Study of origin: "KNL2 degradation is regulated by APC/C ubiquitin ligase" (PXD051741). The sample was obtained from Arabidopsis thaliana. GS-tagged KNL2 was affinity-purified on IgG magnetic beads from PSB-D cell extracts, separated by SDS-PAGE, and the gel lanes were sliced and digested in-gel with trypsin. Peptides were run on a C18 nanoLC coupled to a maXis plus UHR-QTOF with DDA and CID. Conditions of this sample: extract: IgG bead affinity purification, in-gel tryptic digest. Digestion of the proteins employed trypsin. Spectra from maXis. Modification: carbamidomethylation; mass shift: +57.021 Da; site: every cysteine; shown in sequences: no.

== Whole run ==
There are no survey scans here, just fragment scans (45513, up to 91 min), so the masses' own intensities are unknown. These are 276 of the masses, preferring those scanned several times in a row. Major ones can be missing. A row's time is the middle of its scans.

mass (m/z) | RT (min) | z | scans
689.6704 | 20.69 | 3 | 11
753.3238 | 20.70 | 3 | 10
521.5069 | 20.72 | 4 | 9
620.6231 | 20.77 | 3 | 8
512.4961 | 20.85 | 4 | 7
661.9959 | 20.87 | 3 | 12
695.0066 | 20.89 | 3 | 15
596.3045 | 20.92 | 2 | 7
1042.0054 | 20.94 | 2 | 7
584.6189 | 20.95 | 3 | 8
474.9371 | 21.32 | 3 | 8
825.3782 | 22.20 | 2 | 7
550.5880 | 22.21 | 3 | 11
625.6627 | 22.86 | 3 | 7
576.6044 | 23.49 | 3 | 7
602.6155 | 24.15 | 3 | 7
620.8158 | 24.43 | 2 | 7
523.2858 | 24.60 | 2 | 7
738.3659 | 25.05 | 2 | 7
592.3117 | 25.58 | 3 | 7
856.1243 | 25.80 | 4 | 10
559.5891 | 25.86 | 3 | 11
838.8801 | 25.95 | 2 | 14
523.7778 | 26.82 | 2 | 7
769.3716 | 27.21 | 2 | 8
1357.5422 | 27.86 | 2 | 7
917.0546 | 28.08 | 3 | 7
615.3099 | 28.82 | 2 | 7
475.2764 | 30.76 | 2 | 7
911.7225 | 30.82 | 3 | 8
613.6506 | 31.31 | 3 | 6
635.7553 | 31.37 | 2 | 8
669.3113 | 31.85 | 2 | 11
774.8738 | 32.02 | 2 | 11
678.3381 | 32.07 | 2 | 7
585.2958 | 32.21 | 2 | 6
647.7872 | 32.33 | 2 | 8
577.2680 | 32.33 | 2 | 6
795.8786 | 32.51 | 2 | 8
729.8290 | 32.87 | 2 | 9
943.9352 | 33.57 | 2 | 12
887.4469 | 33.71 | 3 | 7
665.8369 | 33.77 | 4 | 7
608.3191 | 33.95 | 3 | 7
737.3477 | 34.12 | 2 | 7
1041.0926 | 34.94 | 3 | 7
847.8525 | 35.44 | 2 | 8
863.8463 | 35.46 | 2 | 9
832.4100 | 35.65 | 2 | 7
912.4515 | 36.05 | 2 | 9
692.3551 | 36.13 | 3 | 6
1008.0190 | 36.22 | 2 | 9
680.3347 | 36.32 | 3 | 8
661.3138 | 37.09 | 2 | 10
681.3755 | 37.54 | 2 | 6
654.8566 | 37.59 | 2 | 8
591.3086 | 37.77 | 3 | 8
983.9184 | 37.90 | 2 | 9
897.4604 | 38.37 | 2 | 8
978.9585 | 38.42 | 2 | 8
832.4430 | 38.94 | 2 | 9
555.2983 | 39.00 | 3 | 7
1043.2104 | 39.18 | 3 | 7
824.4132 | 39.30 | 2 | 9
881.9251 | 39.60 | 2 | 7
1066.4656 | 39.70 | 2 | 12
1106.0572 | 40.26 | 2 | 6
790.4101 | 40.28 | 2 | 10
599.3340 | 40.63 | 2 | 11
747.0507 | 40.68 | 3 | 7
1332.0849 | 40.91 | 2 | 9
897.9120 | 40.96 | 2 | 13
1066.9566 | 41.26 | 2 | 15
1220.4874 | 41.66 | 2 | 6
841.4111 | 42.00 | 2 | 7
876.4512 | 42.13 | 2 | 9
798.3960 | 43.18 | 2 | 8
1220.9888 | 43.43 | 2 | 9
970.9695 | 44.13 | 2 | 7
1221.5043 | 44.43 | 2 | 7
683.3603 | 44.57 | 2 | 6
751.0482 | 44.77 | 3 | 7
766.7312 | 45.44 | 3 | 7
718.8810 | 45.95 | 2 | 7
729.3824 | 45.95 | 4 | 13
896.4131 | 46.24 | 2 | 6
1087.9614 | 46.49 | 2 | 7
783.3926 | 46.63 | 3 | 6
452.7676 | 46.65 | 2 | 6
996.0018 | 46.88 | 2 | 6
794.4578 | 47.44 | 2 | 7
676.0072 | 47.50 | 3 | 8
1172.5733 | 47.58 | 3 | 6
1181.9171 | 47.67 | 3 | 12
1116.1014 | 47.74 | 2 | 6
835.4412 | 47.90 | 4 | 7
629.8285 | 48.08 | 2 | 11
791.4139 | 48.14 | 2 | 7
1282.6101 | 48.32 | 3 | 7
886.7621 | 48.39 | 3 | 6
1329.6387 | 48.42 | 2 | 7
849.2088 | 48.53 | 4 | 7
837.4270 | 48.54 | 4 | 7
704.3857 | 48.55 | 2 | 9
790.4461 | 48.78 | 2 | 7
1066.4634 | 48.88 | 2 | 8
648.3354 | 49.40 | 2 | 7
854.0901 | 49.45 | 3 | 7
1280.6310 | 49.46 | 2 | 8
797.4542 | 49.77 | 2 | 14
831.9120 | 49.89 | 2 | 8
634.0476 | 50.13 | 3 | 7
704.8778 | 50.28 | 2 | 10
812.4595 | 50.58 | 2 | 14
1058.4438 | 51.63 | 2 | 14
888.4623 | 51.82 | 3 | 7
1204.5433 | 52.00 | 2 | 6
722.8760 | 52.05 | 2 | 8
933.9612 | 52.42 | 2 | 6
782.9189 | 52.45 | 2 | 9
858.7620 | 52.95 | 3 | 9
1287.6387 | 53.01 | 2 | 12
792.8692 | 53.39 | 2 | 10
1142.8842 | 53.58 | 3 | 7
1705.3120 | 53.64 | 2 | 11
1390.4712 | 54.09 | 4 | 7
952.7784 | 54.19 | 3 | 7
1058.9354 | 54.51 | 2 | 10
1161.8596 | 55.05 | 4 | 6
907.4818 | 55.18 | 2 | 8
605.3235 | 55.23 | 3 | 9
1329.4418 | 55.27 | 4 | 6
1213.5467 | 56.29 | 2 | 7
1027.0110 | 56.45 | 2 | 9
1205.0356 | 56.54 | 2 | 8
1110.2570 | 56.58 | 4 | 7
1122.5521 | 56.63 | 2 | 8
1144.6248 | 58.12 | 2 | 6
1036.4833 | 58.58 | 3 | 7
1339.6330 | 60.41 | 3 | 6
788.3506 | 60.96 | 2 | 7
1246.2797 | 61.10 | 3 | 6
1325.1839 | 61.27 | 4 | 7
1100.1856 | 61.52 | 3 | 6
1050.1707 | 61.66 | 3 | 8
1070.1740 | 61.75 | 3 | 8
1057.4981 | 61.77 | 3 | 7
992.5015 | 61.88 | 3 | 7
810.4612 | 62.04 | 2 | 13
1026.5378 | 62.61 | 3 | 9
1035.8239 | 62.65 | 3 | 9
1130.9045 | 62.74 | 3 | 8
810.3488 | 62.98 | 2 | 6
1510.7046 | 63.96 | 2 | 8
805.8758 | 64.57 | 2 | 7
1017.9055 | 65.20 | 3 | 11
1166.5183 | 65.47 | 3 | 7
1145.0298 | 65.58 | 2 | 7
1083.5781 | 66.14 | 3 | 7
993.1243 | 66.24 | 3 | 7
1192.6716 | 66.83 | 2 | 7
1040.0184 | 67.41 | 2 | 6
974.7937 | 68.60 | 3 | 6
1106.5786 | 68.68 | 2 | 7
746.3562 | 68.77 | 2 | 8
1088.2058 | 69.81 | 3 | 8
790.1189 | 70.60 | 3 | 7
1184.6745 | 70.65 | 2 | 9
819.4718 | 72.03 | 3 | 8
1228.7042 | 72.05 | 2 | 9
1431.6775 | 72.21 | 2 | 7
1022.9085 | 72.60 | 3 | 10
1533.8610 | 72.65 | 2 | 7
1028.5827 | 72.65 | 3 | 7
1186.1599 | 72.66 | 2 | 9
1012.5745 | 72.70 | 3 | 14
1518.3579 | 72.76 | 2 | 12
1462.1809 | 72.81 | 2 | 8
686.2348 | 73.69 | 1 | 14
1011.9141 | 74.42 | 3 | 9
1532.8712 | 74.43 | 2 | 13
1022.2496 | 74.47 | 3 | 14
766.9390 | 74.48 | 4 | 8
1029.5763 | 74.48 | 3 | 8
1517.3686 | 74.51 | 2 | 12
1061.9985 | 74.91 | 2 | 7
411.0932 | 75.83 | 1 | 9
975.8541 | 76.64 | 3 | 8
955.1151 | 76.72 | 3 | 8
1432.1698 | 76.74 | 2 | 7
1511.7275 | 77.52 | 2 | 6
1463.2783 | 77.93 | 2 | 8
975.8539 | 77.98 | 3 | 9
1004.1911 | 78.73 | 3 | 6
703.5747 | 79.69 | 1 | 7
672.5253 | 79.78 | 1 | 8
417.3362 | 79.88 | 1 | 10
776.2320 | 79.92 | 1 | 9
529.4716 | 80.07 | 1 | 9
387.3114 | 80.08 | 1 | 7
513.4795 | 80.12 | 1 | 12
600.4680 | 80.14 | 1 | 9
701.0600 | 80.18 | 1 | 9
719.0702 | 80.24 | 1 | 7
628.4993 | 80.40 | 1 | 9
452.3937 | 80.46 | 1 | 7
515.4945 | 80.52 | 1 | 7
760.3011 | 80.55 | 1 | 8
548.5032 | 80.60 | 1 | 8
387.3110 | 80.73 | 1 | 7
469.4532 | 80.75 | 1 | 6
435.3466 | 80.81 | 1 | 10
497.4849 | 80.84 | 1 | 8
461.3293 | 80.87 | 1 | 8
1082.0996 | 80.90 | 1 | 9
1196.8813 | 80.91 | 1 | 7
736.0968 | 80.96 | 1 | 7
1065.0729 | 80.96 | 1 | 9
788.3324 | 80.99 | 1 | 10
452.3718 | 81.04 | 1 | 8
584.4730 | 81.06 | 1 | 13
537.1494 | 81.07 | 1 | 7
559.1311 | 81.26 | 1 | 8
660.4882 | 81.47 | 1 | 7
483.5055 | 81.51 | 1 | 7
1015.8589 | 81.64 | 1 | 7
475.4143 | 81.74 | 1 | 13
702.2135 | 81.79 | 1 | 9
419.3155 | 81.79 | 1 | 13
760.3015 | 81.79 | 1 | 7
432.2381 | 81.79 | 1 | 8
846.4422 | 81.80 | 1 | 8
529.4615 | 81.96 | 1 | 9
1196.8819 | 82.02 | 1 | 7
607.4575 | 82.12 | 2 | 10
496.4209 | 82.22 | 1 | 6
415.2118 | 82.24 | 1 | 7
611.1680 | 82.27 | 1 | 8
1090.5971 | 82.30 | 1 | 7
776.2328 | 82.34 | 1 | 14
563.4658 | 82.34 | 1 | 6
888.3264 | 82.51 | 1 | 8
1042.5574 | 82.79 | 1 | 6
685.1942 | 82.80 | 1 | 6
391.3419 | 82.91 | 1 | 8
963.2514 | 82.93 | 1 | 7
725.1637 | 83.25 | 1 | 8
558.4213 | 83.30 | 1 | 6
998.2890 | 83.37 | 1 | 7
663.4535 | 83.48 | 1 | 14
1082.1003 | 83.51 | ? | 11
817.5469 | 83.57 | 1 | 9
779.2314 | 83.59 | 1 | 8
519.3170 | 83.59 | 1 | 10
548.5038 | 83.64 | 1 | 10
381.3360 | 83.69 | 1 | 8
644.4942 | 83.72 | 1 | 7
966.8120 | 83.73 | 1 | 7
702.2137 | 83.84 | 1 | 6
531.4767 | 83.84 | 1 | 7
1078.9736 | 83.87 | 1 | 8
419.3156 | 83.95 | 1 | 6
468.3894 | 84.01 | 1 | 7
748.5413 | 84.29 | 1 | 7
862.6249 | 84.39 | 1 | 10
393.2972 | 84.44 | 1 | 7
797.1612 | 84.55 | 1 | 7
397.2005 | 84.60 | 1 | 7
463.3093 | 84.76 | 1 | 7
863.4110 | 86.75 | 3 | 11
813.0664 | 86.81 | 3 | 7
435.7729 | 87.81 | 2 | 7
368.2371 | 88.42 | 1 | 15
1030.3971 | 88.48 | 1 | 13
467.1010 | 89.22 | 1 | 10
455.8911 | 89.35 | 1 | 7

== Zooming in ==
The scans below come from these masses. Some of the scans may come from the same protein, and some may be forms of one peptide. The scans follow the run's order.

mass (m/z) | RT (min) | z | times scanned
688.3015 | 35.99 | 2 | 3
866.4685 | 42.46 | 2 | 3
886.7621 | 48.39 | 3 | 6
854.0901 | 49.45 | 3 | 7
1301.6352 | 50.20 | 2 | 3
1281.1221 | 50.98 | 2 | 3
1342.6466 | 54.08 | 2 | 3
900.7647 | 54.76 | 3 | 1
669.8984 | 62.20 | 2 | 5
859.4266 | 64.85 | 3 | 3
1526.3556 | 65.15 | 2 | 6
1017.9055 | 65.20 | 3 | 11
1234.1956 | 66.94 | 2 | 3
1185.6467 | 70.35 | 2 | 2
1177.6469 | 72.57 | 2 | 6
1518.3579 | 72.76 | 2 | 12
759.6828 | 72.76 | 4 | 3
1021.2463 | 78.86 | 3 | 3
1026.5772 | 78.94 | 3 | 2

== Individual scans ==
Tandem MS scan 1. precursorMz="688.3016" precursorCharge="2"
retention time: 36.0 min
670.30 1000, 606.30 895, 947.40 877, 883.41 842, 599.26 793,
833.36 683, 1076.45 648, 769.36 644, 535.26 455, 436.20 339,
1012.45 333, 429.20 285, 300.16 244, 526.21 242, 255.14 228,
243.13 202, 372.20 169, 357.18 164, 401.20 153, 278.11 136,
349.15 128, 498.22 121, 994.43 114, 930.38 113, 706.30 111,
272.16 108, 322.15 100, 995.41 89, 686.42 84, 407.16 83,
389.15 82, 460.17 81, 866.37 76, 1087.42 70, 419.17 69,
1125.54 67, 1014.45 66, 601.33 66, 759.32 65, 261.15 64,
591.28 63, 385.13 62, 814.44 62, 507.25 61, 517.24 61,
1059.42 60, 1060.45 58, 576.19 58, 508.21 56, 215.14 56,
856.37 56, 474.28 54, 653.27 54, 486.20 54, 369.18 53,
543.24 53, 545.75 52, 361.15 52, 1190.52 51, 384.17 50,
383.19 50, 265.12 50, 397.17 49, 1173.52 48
Plausible peptides:
1) N[+0.9840]ALENYAYNM[+15.9949]R	strong, 95%
Protein: Heat shock 70 kDa protein 1 (HSP70-1, P22953) (or a close relative)
Marked peaks: 215.14: int. LE-CO, 243.13: int. LE, 272.16: a3, 278.11: int. NY, 300.16: b3, 322.15: y2, 349.15: int. NYA, 357.18: int. LEN, 372.20: y3-CH4SO, 389.15: int. ENY-H2O, 401.20: a4, 407.16: int. ENY, 419.17: y3-NH3, 429.20: b4, 436.20: y3, 526.21: b5-NH3, 535.26: y4-CH4SO, 543.24: b5, 599.26: y4, 606.30: y5-CH4SO, 653.27: y5-NH3, 670.30: y5, 706.30: b6, 769.36: y6-CH4SO, 833.36: y6, 883.41: y7-CH4SO, 930.38: y7-NH3, 947.40: y7, 1012.45: y8-CH4SO, 1059.42: y8-NH3, 1076.45: y8, 1125.54: y9-CH4SO

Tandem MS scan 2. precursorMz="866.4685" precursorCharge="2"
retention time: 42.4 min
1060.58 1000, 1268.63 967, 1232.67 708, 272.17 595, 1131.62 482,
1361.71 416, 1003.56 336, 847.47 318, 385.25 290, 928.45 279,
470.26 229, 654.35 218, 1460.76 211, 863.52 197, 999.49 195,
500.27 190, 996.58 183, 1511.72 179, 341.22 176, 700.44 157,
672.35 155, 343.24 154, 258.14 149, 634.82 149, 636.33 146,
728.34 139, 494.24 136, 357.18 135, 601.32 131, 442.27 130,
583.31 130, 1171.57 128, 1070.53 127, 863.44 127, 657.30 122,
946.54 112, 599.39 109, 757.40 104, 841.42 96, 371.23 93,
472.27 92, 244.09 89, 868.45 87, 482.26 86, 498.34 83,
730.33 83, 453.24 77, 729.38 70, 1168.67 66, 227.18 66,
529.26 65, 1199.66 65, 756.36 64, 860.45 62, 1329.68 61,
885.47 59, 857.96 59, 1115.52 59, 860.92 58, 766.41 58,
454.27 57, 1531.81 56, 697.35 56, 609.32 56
Plausible peptides:
1) SLGLETAGGVM[+15.9949]TTLIPR	very strong, 99%
Protein: Heat shock 70 kDa protein 1 (HSP70-1, P22953)
Marked peaks: 227.18: int. LI, 258.14: b3, 272.17: y2, 343.24: a4, 371.23: b4, 385.25: y3, 472.27: a5, 482.26: b5-H2O, 498.34: y4, 500.27: b5, 583.31: b6-H2O, 599.39: y5, 601.32: b6, 654.35: b7-H2O, 672.35: b7, 700.44: y6, 729.38: b8, 757.40: y15-H2O^2, 766.41: y15^2, 847.47: y7, 885.47: b10, 946.54: y8, 996.58: y10-CH4SO, 1003.56: y9, 1060.58: y10, 1131.62: y11, 1168.67: y12-CH4SO, 1232.67: y12, 1329.68: b14-H2O, 1361.71: y13, 1460.76: b15, 1531.81: y15

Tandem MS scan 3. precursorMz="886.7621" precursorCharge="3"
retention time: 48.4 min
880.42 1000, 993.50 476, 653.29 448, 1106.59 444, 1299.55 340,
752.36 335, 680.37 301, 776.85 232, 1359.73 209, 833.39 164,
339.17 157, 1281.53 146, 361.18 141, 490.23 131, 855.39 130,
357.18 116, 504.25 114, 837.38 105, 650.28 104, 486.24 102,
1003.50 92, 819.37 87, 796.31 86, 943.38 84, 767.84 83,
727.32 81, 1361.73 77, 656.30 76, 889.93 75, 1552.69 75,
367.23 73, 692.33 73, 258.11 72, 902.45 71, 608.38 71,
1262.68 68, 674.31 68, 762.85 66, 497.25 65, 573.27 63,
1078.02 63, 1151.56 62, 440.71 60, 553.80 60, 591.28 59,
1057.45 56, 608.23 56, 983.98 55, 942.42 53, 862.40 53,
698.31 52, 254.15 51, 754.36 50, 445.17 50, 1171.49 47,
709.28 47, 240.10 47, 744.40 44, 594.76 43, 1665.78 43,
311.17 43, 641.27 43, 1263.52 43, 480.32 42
Plausible peptides:
1) EQVFSTYSDNQPGVLIQVYEGER	very strong, 99%
Protein: Heat shock 70 kDa protein 1 (HSP70-1, P22953) (or a close relative)
Marked peaks: 240.10: b2-H2O, 254.15: int. PGV, 258.11: b2, 339.17: b3-H2O, 357.18: b3, 361.18: y3, 367.23: int. PGVL, 440.71: y7^2, 445.17: int. SDNQ, 480.32: int. PGVLI, 486.24: b4-H2O, 490.23: y4, 497.25: y8^2, 504.25: b4, 553.80: y9^2, 573.27: b5-H2O, 591.28: b5, 608.38: int. PGVLIQ, 653.29: y5, 674.31: b6-H2O, 680.37: y12^2, 692.33: b6, 744.40: y13^2, 752.36: y6, 837.38: b7-H2O, 855.39: b7, 880.42: y7, 902.45: y16^2, 942.42: b8, 983.98: y17^2, 993.50: y8, 1057.45: b9, 1078.02: y19^2, 1106.59: y9, 1151.56: y20^2, 1171.49: b10, 1262.68: y11, 1281.53: b11-H2O, 1299.55: b11, 1359.73: y12, 1552.69: b14, 1665.78: b15

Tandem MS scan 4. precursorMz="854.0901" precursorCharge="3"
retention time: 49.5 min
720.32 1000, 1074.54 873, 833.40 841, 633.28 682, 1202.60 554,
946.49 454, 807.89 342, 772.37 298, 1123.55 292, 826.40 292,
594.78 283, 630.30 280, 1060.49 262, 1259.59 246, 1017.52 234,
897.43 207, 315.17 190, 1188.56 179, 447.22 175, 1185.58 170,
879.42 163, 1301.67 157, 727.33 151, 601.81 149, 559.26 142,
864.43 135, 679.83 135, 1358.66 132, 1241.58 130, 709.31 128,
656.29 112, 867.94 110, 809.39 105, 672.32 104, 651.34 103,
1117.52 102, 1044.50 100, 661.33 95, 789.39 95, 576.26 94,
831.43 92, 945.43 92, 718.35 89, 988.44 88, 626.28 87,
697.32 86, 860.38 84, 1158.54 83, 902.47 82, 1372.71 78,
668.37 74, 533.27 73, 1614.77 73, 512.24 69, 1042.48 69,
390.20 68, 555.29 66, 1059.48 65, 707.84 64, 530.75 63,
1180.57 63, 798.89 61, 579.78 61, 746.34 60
Plausible peptides:
1) SINPDEAVAYGAAVQGAILSGEGNEK	very strong, 99%
Protein: Heat shock 70 kDa protein 1 (HSP70-1, P22953)
Marked peaks: 315.17: b3, 390.20: y3, 447.22: y4, 512.24: int. PDEAV, 576.26: y5, 601.81: y12^2, 633.28: y6, 651.34: y13^2, 656.29: b6, 709.31: b7-H2O, 720.32: y7, 727.33: b7, 826.40: b8, 833.40: y8, 867.94: y18^2, 879.42: b9-H2O, 897.43: b9, 946.49: y9, 1017.52: y10, 1042.48: b10-H2O, 1060.49: b10, 1074.54: y11, 1117.52: b11, 1123.55: y23^2, 1180.57: y24^2, 1185.58: y12-NH3, 1188.56: b12, 1202.60: y12, 1241.58: b13-H2O, 1259.59: b13, 1301.67: y13, 1358.66: b14, 1372.71: y14, 1614.77: b17

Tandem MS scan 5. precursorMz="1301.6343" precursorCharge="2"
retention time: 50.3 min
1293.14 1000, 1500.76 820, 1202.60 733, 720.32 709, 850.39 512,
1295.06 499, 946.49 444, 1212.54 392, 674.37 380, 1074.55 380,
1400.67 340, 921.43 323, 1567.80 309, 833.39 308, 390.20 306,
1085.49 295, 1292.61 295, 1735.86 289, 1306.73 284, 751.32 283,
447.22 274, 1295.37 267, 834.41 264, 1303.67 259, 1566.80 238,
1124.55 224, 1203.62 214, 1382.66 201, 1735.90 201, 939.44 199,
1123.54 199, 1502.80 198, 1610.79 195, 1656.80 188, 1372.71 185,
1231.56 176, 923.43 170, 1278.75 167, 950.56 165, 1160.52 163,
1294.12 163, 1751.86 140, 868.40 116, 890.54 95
Plausible peptides: none found

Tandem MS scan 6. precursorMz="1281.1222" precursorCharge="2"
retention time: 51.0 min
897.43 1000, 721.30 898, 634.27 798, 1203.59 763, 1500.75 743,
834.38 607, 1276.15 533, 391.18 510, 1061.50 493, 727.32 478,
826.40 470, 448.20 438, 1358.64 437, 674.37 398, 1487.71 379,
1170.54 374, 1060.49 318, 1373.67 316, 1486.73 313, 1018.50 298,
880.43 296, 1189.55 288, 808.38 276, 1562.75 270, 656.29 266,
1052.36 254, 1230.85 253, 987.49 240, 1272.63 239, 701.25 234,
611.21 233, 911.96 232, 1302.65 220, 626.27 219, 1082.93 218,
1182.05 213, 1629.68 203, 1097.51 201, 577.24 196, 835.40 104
Compared with scan 4, the neutral mass is about 0.98 Da heavier. Recurring here: that scan's b6, b7, b8, b9, b10 and b14. Shifted by that mass: scan 4's y3 to 391.18, y4 to 448.20, y5 to 577.24, y6 to 634.27, y7 to 721.30.
Plausible peptides:
1) SINPDEAVAYGAAVQGAILSGEGN[+0.9840]EK	moderate, 70%
2) other	very weak, 30%
Protein: Heat shock 70 kDa protein 1 (HSP70-1, P22953), if the peptide is right
Marked peaks: 391.18: y3, 448.20: y4, 577.24: y5, 634.27: y6, 656.29: b6, 721.30: y7, 727.32: b7, 808.38: b8-H2O, 826.40: b8, 834.38: y8, 897.43: b9, 1018.50: y10, 1060.49: b10, 1170.54: b12-H2O, 1203.59: y12, 1272.63: prec-NH3^2, 1302.65: y13, 1358.64: b14, 1373.67: y14, 1486.73: b15

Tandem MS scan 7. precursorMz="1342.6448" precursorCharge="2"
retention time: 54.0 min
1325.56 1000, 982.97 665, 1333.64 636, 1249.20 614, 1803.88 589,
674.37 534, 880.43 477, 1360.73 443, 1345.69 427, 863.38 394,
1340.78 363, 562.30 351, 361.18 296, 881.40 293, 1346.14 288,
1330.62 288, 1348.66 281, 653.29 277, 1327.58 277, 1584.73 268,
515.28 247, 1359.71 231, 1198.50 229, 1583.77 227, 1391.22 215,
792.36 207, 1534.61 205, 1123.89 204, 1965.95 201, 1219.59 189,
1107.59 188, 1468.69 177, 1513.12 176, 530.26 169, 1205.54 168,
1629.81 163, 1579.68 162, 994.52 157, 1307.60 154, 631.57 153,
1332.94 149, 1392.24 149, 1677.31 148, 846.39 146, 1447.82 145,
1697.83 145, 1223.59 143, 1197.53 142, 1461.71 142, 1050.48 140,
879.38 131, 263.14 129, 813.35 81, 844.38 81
Plausible peptides:
1) [+26.0157]-EQVFSTYSDNQPGVLIQVYEGER	very weak, 35%
2) other	moderate, 65%
Protein: Heat shock 70 kDa protein 1 (HSP70-1, P22953) (or a close relative), if the peptide is right
Marked peaks: 361.18: y3, 530.26: b4, 653.29: y5, 863.38: b7-H2O, 880.43: y7, 881.40: b7, 1197.53: b10, 1325.56: b11, 1333.64: prec-H2O^2, 1359.71: y12, 1803.88: y16

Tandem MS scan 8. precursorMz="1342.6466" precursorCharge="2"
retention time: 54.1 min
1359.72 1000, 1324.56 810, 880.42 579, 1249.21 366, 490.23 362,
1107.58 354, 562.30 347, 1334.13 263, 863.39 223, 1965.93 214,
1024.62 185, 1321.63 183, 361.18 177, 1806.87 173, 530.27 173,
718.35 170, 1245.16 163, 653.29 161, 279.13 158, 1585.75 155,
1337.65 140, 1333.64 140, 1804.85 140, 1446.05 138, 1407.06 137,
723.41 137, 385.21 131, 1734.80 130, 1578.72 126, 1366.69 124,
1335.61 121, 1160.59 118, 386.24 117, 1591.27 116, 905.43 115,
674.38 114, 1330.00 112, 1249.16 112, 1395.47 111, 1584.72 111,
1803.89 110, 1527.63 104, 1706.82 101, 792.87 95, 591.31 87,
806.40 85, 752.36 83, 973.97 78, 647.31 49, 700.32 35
Plausible peptides:
1) [+26.0157]-EQVFSTYSDNQPGVLIQVYEGER	very weak, 35%
2) other	moderate, 65%
Protein: Heat shock 70 kDa protein 1 (HSP70-1, P22953) (or a close relative), if the peptide is right
Marked peaks: 361.18: y3, 490.23: y4, 530.27: b4, 653.29: y5, 700.32: b6-H2O, 718.35: b6, 752.36: y6, 863.39: b7-H2O, 880.42: y7, 1333.64: prec-H2O^2, 1334.13: prec-NH3^2, 1359.72: y12, 1578.72: b14, 1803.89: y16, 1804.85: b16

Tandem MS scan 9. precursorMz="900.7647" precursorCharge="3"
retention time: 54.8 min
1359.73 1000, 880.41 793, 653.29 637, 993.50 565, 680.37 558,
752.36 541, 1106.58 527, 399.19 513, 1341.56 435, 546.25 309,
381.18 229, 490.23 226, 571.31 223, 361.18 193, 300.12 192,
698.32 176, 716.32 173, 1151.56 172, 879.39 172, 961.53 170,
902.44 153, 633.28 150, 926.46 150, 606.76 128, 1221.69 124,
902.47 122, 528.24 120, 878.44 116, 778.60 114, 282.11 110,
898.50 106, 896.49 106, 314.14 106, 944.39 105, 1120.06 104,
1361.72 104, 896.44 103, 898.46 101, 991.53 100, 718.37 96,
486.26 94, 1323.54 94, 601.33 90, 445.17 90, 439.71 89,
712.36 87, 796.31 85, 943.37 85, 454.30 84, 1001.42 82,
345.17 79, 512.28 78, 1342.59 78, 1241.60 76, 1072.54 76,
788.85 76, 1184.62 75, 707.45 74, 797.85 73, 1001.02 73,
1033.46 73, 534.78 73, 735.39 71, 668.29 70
Relative to scan 3, the neutral mass is about 42.01 Da heavier. Recurring here: scan 3's y6, y7, y8, y9, y12, y12^2, y16^2 and y20^2. Moved by the same mass: that scan's b2 to 300.12, b3 to 399.19, b4 to 546.25, b5 to 633.28, b11 to 1341.56.
Plausible peptides:
1) [+42.0106]-EQVFSTYSDNQPGVLIQVYEGER	moderate, 80%
2) other	very weak, 20%
Protein: Heat shock 70 kDa protein 1 (HSP70-1, P22953) (or a close relative), if the peptide is right
Marked peaks: 282.11: b2-H2O, 300.12: b2, 361.18: y3, 381.18: b3-H2O, 399.19: b3, 445.17: int. SDNQ, 454.30: int. VLIQ, 490.23: y4, 528.24: b4-H2O, 546.25: b4, 633.28: b5, 653.29: y5, 680.37: y12^2, 716.32: b6-H2O, 735.39: y13-H2O^2, 752.36: y6, 879.39: b7-H2O, 880.41: y7, 902.44: y16^2, 993.50: y8, 1106.58: y9, 1151.56: y20^2, 1323.54: b11-H2O, 1341.56: b11, 1359.73: y12

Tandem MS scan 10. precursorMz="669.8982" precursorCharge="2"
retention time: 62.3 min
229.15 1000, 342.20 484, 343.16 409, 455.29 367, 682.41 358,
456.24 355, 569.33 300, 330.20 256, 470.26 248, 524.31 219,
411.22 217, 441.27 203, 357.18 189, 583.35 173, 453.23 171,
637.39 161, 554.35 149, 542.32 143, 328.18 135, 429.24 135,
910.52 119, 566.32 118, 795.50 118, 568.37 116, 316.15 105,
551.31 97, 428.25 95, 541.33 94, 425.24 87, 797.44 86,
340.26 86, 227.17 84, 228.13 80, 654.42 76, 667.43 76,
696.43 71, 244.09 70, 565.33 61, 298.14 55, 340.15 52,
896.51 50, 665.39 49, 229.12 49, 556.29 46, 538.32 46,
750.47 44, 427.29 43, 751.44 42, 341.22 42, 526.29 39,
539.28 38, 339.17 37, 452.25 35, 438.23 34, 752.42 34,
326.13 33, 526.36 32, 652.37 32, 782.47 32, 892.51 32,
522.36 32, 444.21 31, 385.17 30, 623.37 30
Plausible peptides:
1) VQDLLLLDVTPL	very strong, 99%
Protein: Heat shock 70 kDa protein 1 (HSP70-1, P22953) (or a close relative)
Marked peaks: 228.13: b2, 229.15: y2, 298.14: int. DVT-H2O, 316.15: int. DVT, 326.13: b3-NH3, 328.18: int. LDV, 330.20: y3, 340.26: int. LLL, 342.20: int. DLL, 343.16: b3, 357.18: int. QDL, 428.25: a4, 429.24: int. LDVT, 438.23: b4-H2O, 441.27: int. LLDV, 455.29: int. DLLL, 456.24: b4, 470.26: int. QDLL, 526.29: y5-H2O, 541.33: a5, 551.31: b5-H2O, 569.33: b5, 654.42: a6, 665.39: b6-NH3, 682.41: b6, 795.50: b7, 892.51: b8-H2O, 910.52: b8

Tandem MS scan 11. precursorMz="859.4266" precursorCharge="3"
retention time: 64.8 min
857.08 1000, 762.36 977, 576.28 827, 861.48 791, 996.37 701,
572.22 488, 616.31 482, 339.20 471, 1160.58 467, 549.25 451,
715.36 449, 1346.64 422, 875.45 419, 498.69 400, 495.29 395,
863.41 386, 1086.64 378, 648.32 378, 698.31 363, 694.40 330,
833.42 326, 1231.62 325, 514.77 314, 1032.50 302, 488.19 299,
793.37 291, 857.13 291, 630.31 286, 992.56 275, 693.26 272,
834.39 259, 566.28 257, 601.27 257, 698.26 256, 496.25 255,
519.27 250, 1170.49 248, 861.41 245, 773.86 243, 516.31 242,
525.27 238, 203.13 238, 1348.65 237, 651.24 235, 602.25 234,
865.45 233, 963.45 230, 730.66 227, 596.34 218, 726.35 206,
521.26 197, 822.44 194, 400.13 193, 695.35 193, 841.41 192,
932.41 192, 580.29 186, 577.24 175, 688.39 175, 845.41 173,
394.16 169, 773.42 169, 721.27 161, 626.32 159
Plausible peptides:
1) GVPQITVCFDIDAN[+0.9840]GILNVSAEDK	strong, 85%
2) other	very weak, 15%
Protein: Heat shock 70 kDa protein 1 (HSP70-1, P22953) (or a close relative)
Marked peaks: 339.20: int. PQI, 495.29: b5, 514.77: y10-NH3^2, 549.25: y5, 596.34: b6, 616.31: y12^2, 630.31: y6-H2O, 648.32: y6, 762.36: y7, 861.41: y16^2, 875.45: y8, 932.41: y17-H2O^2, 1032.50: y19-H2O^2, 1160.58: y11, 1231.62: y12, 1346.64: y13

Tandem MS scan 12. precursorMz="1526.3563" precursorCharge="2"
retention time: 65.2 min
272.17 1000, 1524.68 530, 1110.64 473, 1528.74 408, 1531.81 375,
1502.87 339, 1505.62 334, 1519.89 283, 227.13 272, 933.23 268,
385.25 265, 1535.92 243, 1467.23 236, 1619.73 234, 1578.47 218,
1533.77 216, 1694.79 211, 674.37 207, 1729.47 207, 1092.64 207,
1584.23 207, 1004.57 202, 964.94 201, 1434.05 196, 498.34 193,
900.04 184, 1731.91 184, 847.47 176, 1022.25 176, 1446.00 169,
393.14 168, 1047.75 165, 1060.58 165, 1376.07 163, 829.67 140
Relative to scan 2, this peptide measures about 1319.78 Da heavier. Shared peaks include scan 2's y2, y3, y4, y7, y10 and y15.
Plausible peptides:
1) VQDLLLLDVTPLSLGLETAGGVM[+15.9949]TTLIPR	strong, 90%
Protein: Heat shock 70 kDa protein 1 (HSP70-1, P22953)
Marked peaks: 272.17: y2, 385.25: y3, 498.34: y4, 847.47: y7, 1060.58: y10, 1092.64: b10-H2O, 1110.64: b10, 1502.87: b14-H2O, 1531.81: y15, 1731.91: y17

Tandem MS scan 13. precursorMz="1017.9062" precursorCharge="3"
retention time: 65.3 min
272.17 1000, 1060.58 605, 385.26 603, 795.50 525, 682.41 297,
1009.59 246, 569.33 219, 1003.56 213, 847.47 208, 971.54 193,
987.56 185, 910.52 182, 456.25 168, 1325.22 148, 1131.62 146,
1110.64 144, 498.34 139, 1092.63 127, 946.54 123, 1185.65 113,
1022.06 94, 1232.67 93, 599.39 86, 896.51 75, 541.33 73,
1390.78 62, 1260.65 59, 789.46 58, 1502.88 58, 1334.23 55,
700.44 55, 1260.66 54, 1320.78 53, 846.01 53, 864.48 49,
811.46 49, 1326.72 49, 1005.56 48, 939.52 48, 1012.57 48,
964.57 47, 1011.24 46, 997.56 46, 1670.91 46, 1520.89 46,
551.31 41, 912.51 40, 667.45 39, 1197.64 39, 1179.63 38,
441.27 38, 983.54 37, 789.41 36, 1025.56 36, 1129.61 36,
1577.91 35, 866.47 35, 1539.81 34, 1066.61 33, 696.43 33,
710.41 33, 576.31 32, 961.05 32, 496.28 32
The same neutral mass as scan 12, in a different charge state and at about the same time. Shared peaks include that scan's b10, y2, y3, y4, y7 and y10.
Plausible peptides:
1) VQDLLLLDVTPLSLGLETAGGVM[+15.9949]TTLIPR	very strong, 99%
Protein: Heat shock 70 kDa protein 1 (HSP70-1, P22953)
Marked peaks: 272.17: y2, 385.26: y3, 441.27: int. LLDV, 456.25: b4, 498.34: y4, 541.33: a5, 551.31: b5-H2O, 569.33: b5, 599.39: y5, 682.41: b6, 700.44: y6, 795.50: b7, 847.47: y7, 866.47: y17^2, 910.52: b8, 946.54: y8, 971.54: y19^2, 1003.56: y9, 1009.59: b9, 1022.06: y20^2, 1060.58: y10, 1092.63: b10-H2O, 1110.64: b10, 1131.62: y11, 1185.65: y23^2, 1232.67: y12, 1320.78: b12, 1390.78: b13-NH3, 1502.88: b14-H2O, 1520.89: b14, 1577.91: b15

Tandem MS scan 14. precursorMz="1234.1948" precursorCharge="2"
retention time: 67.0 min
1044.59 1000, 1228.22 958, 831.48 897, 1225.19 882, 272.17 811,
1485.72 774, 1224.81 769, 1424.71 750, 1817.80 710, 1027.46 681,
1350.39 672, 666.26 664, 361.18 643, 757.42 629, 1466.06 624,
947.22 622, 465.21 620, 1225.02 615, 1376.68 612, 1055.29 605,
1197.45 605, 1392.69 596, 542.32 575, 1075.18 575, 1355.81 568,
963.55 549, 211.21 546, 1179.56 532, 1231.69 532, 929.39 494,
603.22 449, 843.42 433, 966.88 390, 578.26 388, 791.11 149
Plausible peptides:
1) LLDVTPLSLGLETAGGVMTTLIPR	weak, 60%
2) other	weak, 40%
Protein: Heat shock 70 kDa protein 1 (HSP70-1, P22953), if the peptide is right
Marked peaks: 272.17: y2, 542.32: b5, 831.48: y7, 963.55: y19^2, 1044.59: y10, 1225.19: prec-H2O^2

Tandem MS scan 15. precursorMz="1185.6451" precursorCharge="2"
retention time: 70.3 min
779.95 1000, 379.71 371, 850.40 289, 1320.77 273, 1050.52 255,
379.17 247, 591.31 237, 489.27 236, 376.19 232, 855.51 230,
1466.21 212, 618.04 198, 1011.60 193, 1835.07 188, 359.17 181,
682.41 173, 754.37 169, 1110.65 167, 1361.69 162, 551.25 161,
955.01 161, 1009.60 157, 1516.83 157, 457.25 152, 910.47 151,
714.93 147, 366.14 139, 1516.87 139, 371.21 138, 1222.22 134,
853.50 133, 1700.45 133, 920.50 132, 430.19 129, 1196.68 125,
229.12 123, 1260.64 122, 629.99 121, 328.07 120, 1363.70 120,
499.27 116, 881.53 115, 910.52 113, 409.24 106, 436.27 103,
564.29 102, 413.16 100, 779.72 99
Relative to scan 13, this peptide measures about 681.42 Da lighter. Recurring here: scan 13's b6, b8, b9, b10 and b12. Moved by the same mass: scan 13's y10 to 379.17 (y4 here), y12 to 551.25 (y6 here).
Plausible peptides:
1) VQDLLLLDVTPLSLGLETAGGVM[+15.9949]	strong, 90%
Protein: Heat shock 70 kDa protein 1 (HSP70-1, P22953) (or a close relative)
Marked peaks: 379.17: y4, 551.25: y6, 682.41: b6, 850.40: y9, 910.52: b8, 1009.60: b9, 1050.52: y11, 1110.65: b10, 1260.64: y13, 1320.77: b12, 1361.69: y14

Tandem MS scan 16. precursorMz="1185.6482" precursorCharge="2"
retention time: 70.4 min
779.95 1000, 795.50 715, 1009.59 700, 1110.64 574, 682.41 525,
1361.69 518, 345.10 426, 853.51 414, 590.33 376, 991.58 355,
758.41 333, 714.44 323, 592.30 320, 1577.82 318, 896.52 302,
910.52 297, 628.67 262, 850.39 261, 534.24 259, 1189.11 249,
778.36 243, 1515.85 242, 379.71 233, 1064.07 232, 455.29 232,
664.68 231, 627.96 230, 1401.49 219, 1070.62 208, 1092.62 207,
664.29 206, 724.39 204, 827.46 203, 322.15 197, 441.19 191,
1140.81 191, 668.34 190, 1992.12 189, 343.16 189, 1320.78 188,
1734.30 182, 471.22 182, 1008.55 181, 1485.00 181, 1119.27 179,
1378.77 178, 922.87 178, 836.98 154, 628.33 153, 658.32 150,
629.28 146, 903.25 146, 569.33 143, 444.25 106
Same precursor as scan 15 and at about the same time. Shared peaks include that scan's b6, b8, b9, b10, b12, y9 and y14.
Plausible peptides:
1) VQDLLLLDVTPLSLGLETAGGVM[+15.9949]	strong, 95%
Protein: Heat shock 70 kDa protein 1 (HSP70-1, P22953) (or a close relative)
Marked peaks: 322.15: y3, 343.16: b3, 455.29: int. DLLL, 569.33: b5, 682.41: b6, 795.50: b7, 850.39: y9, 910.52: b8, 991.58: b9-H2O, 1009.59: b9, 1092.62: b10-H2O, 1110.64: b10, 1320.78: b12, 1361.69: y14, 1992.12: b19

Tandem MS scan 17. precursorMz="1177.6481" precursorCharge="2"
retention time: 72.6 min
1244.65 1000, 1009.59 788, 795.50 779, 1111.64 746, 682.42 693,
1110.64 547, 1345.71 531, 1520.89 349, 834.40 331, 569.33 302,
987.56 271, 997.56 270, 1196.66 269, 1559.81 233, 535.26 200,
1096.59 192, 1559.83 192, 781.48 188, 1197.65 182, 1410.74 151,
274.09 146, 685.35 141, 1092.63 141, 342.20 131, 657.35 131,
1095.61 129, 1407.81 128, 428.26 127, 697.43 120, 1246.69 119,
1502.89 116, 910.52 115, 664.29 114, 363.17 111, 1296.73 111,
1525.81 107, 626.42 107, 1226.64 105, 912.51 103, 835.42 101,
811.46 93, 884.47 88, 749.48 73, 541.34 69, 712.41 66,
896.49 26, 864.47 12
Against scan 15, this peptide measures about 15.99 Da lighter. Shared peaks include scan 15's b6, b8, b9 and b10. Moved by the same mass: scan 15's y4 to 363.17, y6 to 535.26, y9 to 834.40, y13 to 1244.65, y14 to 1345.71.
Plausible peptides:
1) VQDLLLLDVTPLSLGLETAGGVM	very strong, 99%
Protein: Heat shock 70 kDa protein 1 (HSP70-1, P22953) (or a close relative)
Marked peaks: 342.20: int. DLL, 363.17: y4, 535.26: y6, 569.33: b5, 664.29: y7, 682.42: b6, 795.50: b7, 834.40: y9, 910.52: b8, 1009.59: b9, 1092.63: b10-H2O, 1110.64: b10, 1111.64: b10+i, 1226.64: y13-H2O, 1244.65: y13, 1345.71: y14, 1407.81: b13, 1502.89: b14-H2O, 1520.89: b14, 1559.81: y16

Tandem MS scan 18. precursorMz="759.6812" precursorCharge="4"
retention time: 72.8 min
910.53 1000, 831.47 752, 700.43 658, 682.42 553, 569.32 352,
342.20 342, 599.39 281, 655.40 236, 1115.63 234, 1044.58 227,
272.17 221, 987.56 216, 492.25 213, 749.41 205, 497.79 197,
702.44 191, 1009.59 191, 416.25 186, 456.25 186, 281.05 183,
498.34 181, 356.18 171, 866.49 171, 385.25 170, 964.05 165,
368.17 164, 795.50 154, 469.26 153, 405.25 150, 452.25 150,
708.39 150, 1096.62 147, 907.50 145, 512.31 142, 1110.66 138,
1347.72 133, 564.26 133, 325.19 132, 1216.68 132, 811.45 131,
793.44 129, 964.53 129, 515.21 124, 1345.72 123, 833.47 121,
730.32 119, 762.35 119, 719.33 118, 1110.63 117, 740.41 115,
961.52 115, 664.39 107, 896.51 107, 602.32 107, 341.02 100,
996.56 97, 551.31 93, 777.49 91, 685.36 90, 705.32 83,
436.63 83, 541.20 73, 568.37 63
Relative to scan 13, the neutral mass is about 16.00 Da lighter. The peaks in common include scan 13's b8, b9, b10, y2, y3, y4, y5 and y6. Shifted by that mass: scan 13's y7 to 831.47, y9 to 987.56, y10 to 1044.58, y11 to 1115.63, y12 to 1216.68.
Plausible peptides:
1) VQDLLLLDVTPLSLGLETAGGVMTTLIPR	very strong, 99%
Protein: Heat shock 70 kDa protein 1 (HSP70-1, P22953)
Marked peaks: 272.17: y2, 342.20: y6-NH3^2, 385.25: y3, 416.25: y7^2, 456.25: b4, 498.34: y4, 551.31: b5-H2O, 569.32: b5, 599.39: y5, 682.42: b6, 700.43: y6, 749.41: y15-H2O^2, 777.49: b7-H2O, 795.50: b7, 831.47: y7, 910.53: b8, 987.56: y9, 1009.59: b9, 1044.58: y10, 1110.63: b10, 1115.63: y11, 1216.68: y12, 1345.72: y13

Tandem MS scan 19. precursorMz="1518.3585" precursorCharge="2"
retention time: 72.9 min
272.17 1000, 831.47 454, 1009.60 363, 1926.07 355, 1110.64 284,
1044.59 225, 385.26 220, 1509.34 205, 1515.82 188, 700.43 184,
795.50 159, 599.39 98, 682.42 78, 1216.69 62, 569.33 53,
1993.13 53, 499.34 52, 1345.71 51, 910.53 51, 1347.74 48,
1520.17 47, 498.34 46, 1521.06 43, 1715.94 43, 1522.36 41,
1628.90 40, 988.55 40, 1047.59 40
The same neutral mass as scan 18, in a different charge state and at about the same time. Recurring here: scan 18's y3, y4, y5, y6, y7, y10, y12 and y13.
Plausible peptides:
1) VQDLLLLDVTPLSLGLETAGGVMTTLIPR	very strong, 99%
Protein: Heat shock 70 kDa protein 1 (HSP70-1, P22953)
Marked peaks: 272.17: y2, 385.26: y3, 498.34: y4, 569.33: b5, 599.39: y5, 682.42: b6, 700.43: y6, 795.50: b7, 831.47: y7, 910.53: b8, 1009.60: b9, 1044.59: y10, 1110.64: b10, 1216.69: y12, 1345.71: y13, 1509.34: prec-H2O^2, 1515.82: y15, 1628.90: y16, 1715.94: y17, 1926.07: y19

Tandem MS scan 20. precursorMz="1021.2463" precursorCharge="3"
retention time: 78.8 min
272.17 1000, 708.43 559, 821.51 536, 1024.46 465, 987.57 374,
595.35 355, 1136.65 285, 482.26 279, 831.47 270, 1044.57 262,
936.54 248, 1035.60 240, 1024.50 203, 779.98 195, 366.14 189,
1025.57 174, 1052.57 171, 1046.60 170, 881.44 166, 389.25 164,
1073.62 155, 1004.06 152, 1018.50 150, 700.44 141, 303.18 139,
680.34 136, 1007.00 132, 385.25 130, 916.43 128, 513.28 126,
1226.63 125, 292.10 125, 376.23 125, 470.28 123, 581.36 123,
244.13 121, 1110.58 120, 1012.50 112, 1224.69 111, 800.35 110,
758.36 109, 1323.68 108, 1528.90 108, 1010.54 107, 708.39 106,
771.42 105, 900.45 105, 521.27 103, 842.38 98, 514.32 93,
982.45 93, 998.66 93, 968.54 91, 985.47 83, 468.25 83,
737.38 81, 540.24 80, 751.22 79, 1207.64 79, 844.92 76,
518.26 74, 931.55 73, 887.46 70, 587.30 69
Plausible peptides:
1) [+26.0157]-VQDLLLLDVTPLSLGLETAGGVMTTLIPR	weak, 40%
2) other	weak, 60%
Protein: Heat shock 70 kDa protein 1 (HSP70-1, P22953), if the peptide is right
Marked peaks: 272.17: y2, 385.25: y3, 482.26: b4, 595.35: b5, 700.44: y6, 708.43: b6, 821.51: b7, 831.47: y7, 936.54: b8, 987.57: y9, 1035.60: b9, 1044.57: y10, 1136.65: b10, 1528.90: b14-H2O

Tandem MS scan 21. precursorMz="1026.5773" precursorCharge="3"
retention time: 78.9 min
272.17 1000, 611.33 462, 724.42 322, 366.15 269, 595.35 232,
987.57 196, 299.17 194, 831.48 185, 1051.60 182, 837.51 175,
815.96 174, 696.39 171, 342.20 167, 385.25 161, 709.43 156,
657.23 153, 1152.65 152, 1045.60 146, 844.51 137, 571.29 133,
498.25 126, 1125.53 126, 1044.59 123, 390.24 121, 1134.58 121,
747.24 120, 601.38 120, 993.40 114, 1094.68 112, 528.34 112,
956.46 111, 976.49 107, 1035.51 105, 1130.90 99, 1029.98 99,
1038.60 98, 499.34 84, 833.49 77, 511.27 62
Plausible peptides:
1) [+42.0106]-VQDLLLLDVTPLSLGLETAGGVMTTLIPR	weak, 40%
2) other	weak, 60%
Protein: Heat shock 70 kDa protein 1 (HSP70-1, P22953), if the peptide is right
Marked peaks: 272.17: y2, 385.25: y3, 498.25: b4, 611.33: b5, 724.42: b6, 831.48: y7, 837.51: b7, 987.57: y9, 1044.59: y10, 1045.60: y10+i, 1051.60: b9, 1152.65: b10

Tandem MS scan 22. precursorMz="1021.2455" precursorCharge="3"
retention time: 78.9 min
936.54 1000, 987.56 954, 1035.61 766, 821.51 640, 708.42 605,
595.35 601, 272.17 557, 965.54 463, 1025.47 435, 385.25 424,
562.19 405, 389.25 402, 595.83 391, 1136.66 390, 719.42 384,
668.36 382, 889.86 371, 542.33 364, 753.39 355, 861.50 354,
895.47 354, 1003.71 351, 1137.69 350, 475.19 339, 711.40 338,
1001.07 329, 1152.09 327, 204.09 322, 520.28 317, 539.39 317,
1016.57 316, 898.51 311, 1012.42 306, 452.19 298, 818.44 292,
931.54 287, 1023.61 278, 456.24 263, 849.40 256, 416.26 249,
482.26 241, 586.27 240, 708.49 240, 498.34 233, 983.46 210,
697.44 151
Plausible peptides:
1) [+26.0157]-VQDLLLLDVTPLSLGLETAGGVMTTLIPR	weak, 40%
2) other	weak, 60%
Protein: Heat shock 70 kDa protein 1 (HSP70-1, P22953), if the peptide is right
Marked peaks: 272.17: y2, 385.25: y3, 482.26: b4, 498.34: y4, 595.35: b5, 708.42: b6, 821.51: b7, 936.54: b8, 987.56: y9, 1035.61: b9, 1136.66: b10

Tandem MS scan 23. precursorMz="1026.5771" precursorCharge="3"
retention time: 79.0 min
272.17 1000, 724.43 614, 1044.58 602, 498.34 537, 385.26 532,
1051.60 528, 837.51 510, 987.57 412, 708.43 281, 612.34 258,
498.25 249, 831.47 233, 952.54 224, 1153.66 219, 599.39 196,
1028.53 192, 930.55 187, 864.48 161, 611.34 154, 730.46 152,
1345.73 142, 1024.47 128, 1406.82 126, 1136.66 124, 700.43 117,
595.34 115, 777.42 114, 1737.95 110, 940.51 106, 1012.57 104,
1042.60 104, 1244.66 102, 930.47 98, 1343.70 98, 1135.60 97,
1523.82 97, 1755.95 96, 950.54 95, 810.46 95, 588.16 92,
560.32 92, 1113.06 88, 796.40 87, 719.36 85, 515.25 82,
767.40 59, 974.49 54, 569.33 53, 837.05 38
Compared with scan 19, the neutral mass is about 42.01 Da heavier. Recurring here: scan 19's y2, y3, y4, y5, y6, y7, y10 and y13. Moved by the same mass: scan 19's b5 to 611.34, b6 to 724.43, b7 to 837.51, b8 to 952.54, b9 to 1051.60.
Plausible peptides:
1) [+42.0106]-VQDLLLLDVTPLSLGLETAGGVMTTLIPR	strong, 85%
2) other	very weak, 15%
Protein: Heat shock 70 kDa protein 1 (HSP70-1, P22953)
Marked peaks: 272.17: y2, 385.26: y3, 498.25: b4, 498.34: y4, 599.39: y5, 611.34: b5, 700.43: y6, 724.43: b6, 831.47: y7, 837.51: b7, 930.55: y8, 952.54: b8, 987.57: y9, 1044.58: y10, 1051.60: b9, 1345.73: y13

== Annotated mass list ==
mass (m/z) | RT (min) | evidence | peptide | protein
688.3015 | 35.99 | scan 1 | N[+0.9840]ALENYAYNM[+15.9949]R | HSP70-1 (or a close relative)
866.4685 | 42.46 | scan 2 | SLGLETAGGVM[+15.9949]TTLIPR | HSP70-1
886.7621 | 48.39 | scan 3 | EQVFSTYSDNQPGVLIQVYEGER | HSP70-1 (or a close relative)
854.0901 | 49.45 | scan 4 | SINPDEAVAYGAAVQGAILSGEGNEK | HSP70-1
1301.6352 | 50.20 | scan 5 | not assigned | -
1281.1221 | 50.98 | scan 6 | SINPDEAVAYGAAVQGAILSGEGN[+0.9840]EK (uncertain) | HSP70-1, if the peptide is right
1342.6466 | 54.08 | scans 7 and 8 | [+26.0157]-EQVFSTYSDNQPGVLIQVYEGER (only a guess) | HSP70-1 (or a close relative), if the peptide is right
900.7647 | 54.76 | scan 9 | [+42.0106]-EQVFSTYSDNQPGVLIQVYEGER (uncertain) | HSP70-1 (or a close relative), if the peptide is right
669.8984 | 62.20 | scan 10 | VQDLLLLDVTPL | HSP70-1 (or a close relative)
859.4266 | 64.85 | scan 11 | GVPQITVCFDIDAN[+0.9840]GILNVSAEDK | HSP70-1 (or a close relative)
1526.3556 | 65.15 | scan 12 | VQDLLLLDVTPLSLGLETAGGVM[+15.9949]TTLIPR | HSP70-1
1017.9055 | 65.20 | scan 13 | VQDLLLLDVTPLSLGLETAGGVM[+15.9949]TTLIPR | HSP70-1
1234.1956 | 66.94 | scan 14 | LLDVTPLSLGLETAGGVMTTLIPR (uncertain) | HSP70-1, if the peptide is right
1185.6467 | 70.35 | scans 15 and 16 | VQDLLLLDVTPLSLGLETAGGVM[+15.9949] | HSP70-1 (or a close relative)
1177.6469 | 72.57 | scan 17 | VQDLLLLDVTPLSLGLETAGGVM | HSP70-1 (or a close relative)
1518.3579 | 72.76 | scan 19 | VQDLLLLDVTPLSLGLETAGGVMTTLIPR | HSP70-1
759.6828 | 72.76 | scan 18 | VQDLLLLDVTPLSLGLETAGGVMTTLIPR | HSP70-1
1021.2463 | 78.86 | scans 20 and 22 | [+26.0157]-VQDLLLLDVTPLSLGLETAGGVMTTLIPR (only a guess) | HSP70-1, if the peptide is right
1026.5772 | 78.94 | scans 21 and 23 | [+42.0106]-VQDLLLLDVTPLSLGLETAGGVMTTLIPR | HSP70-1

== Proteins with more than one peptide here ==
- Scans 1, 2, 3, 4, 10, 11, 12, 13, 15, 16, 17, 18, 19 and 23: 8 peptides of Heat shock 70 kDa protein 1 (HSP70-1, P22953). These scans cover residues 368-422, 431-453, 476-499 and 546-556 of its 651 residues. 5 of the peptides could also come from a close relative. Scans 6, 7, 8, 9, 14, 20, 21 and 22 may belong here too.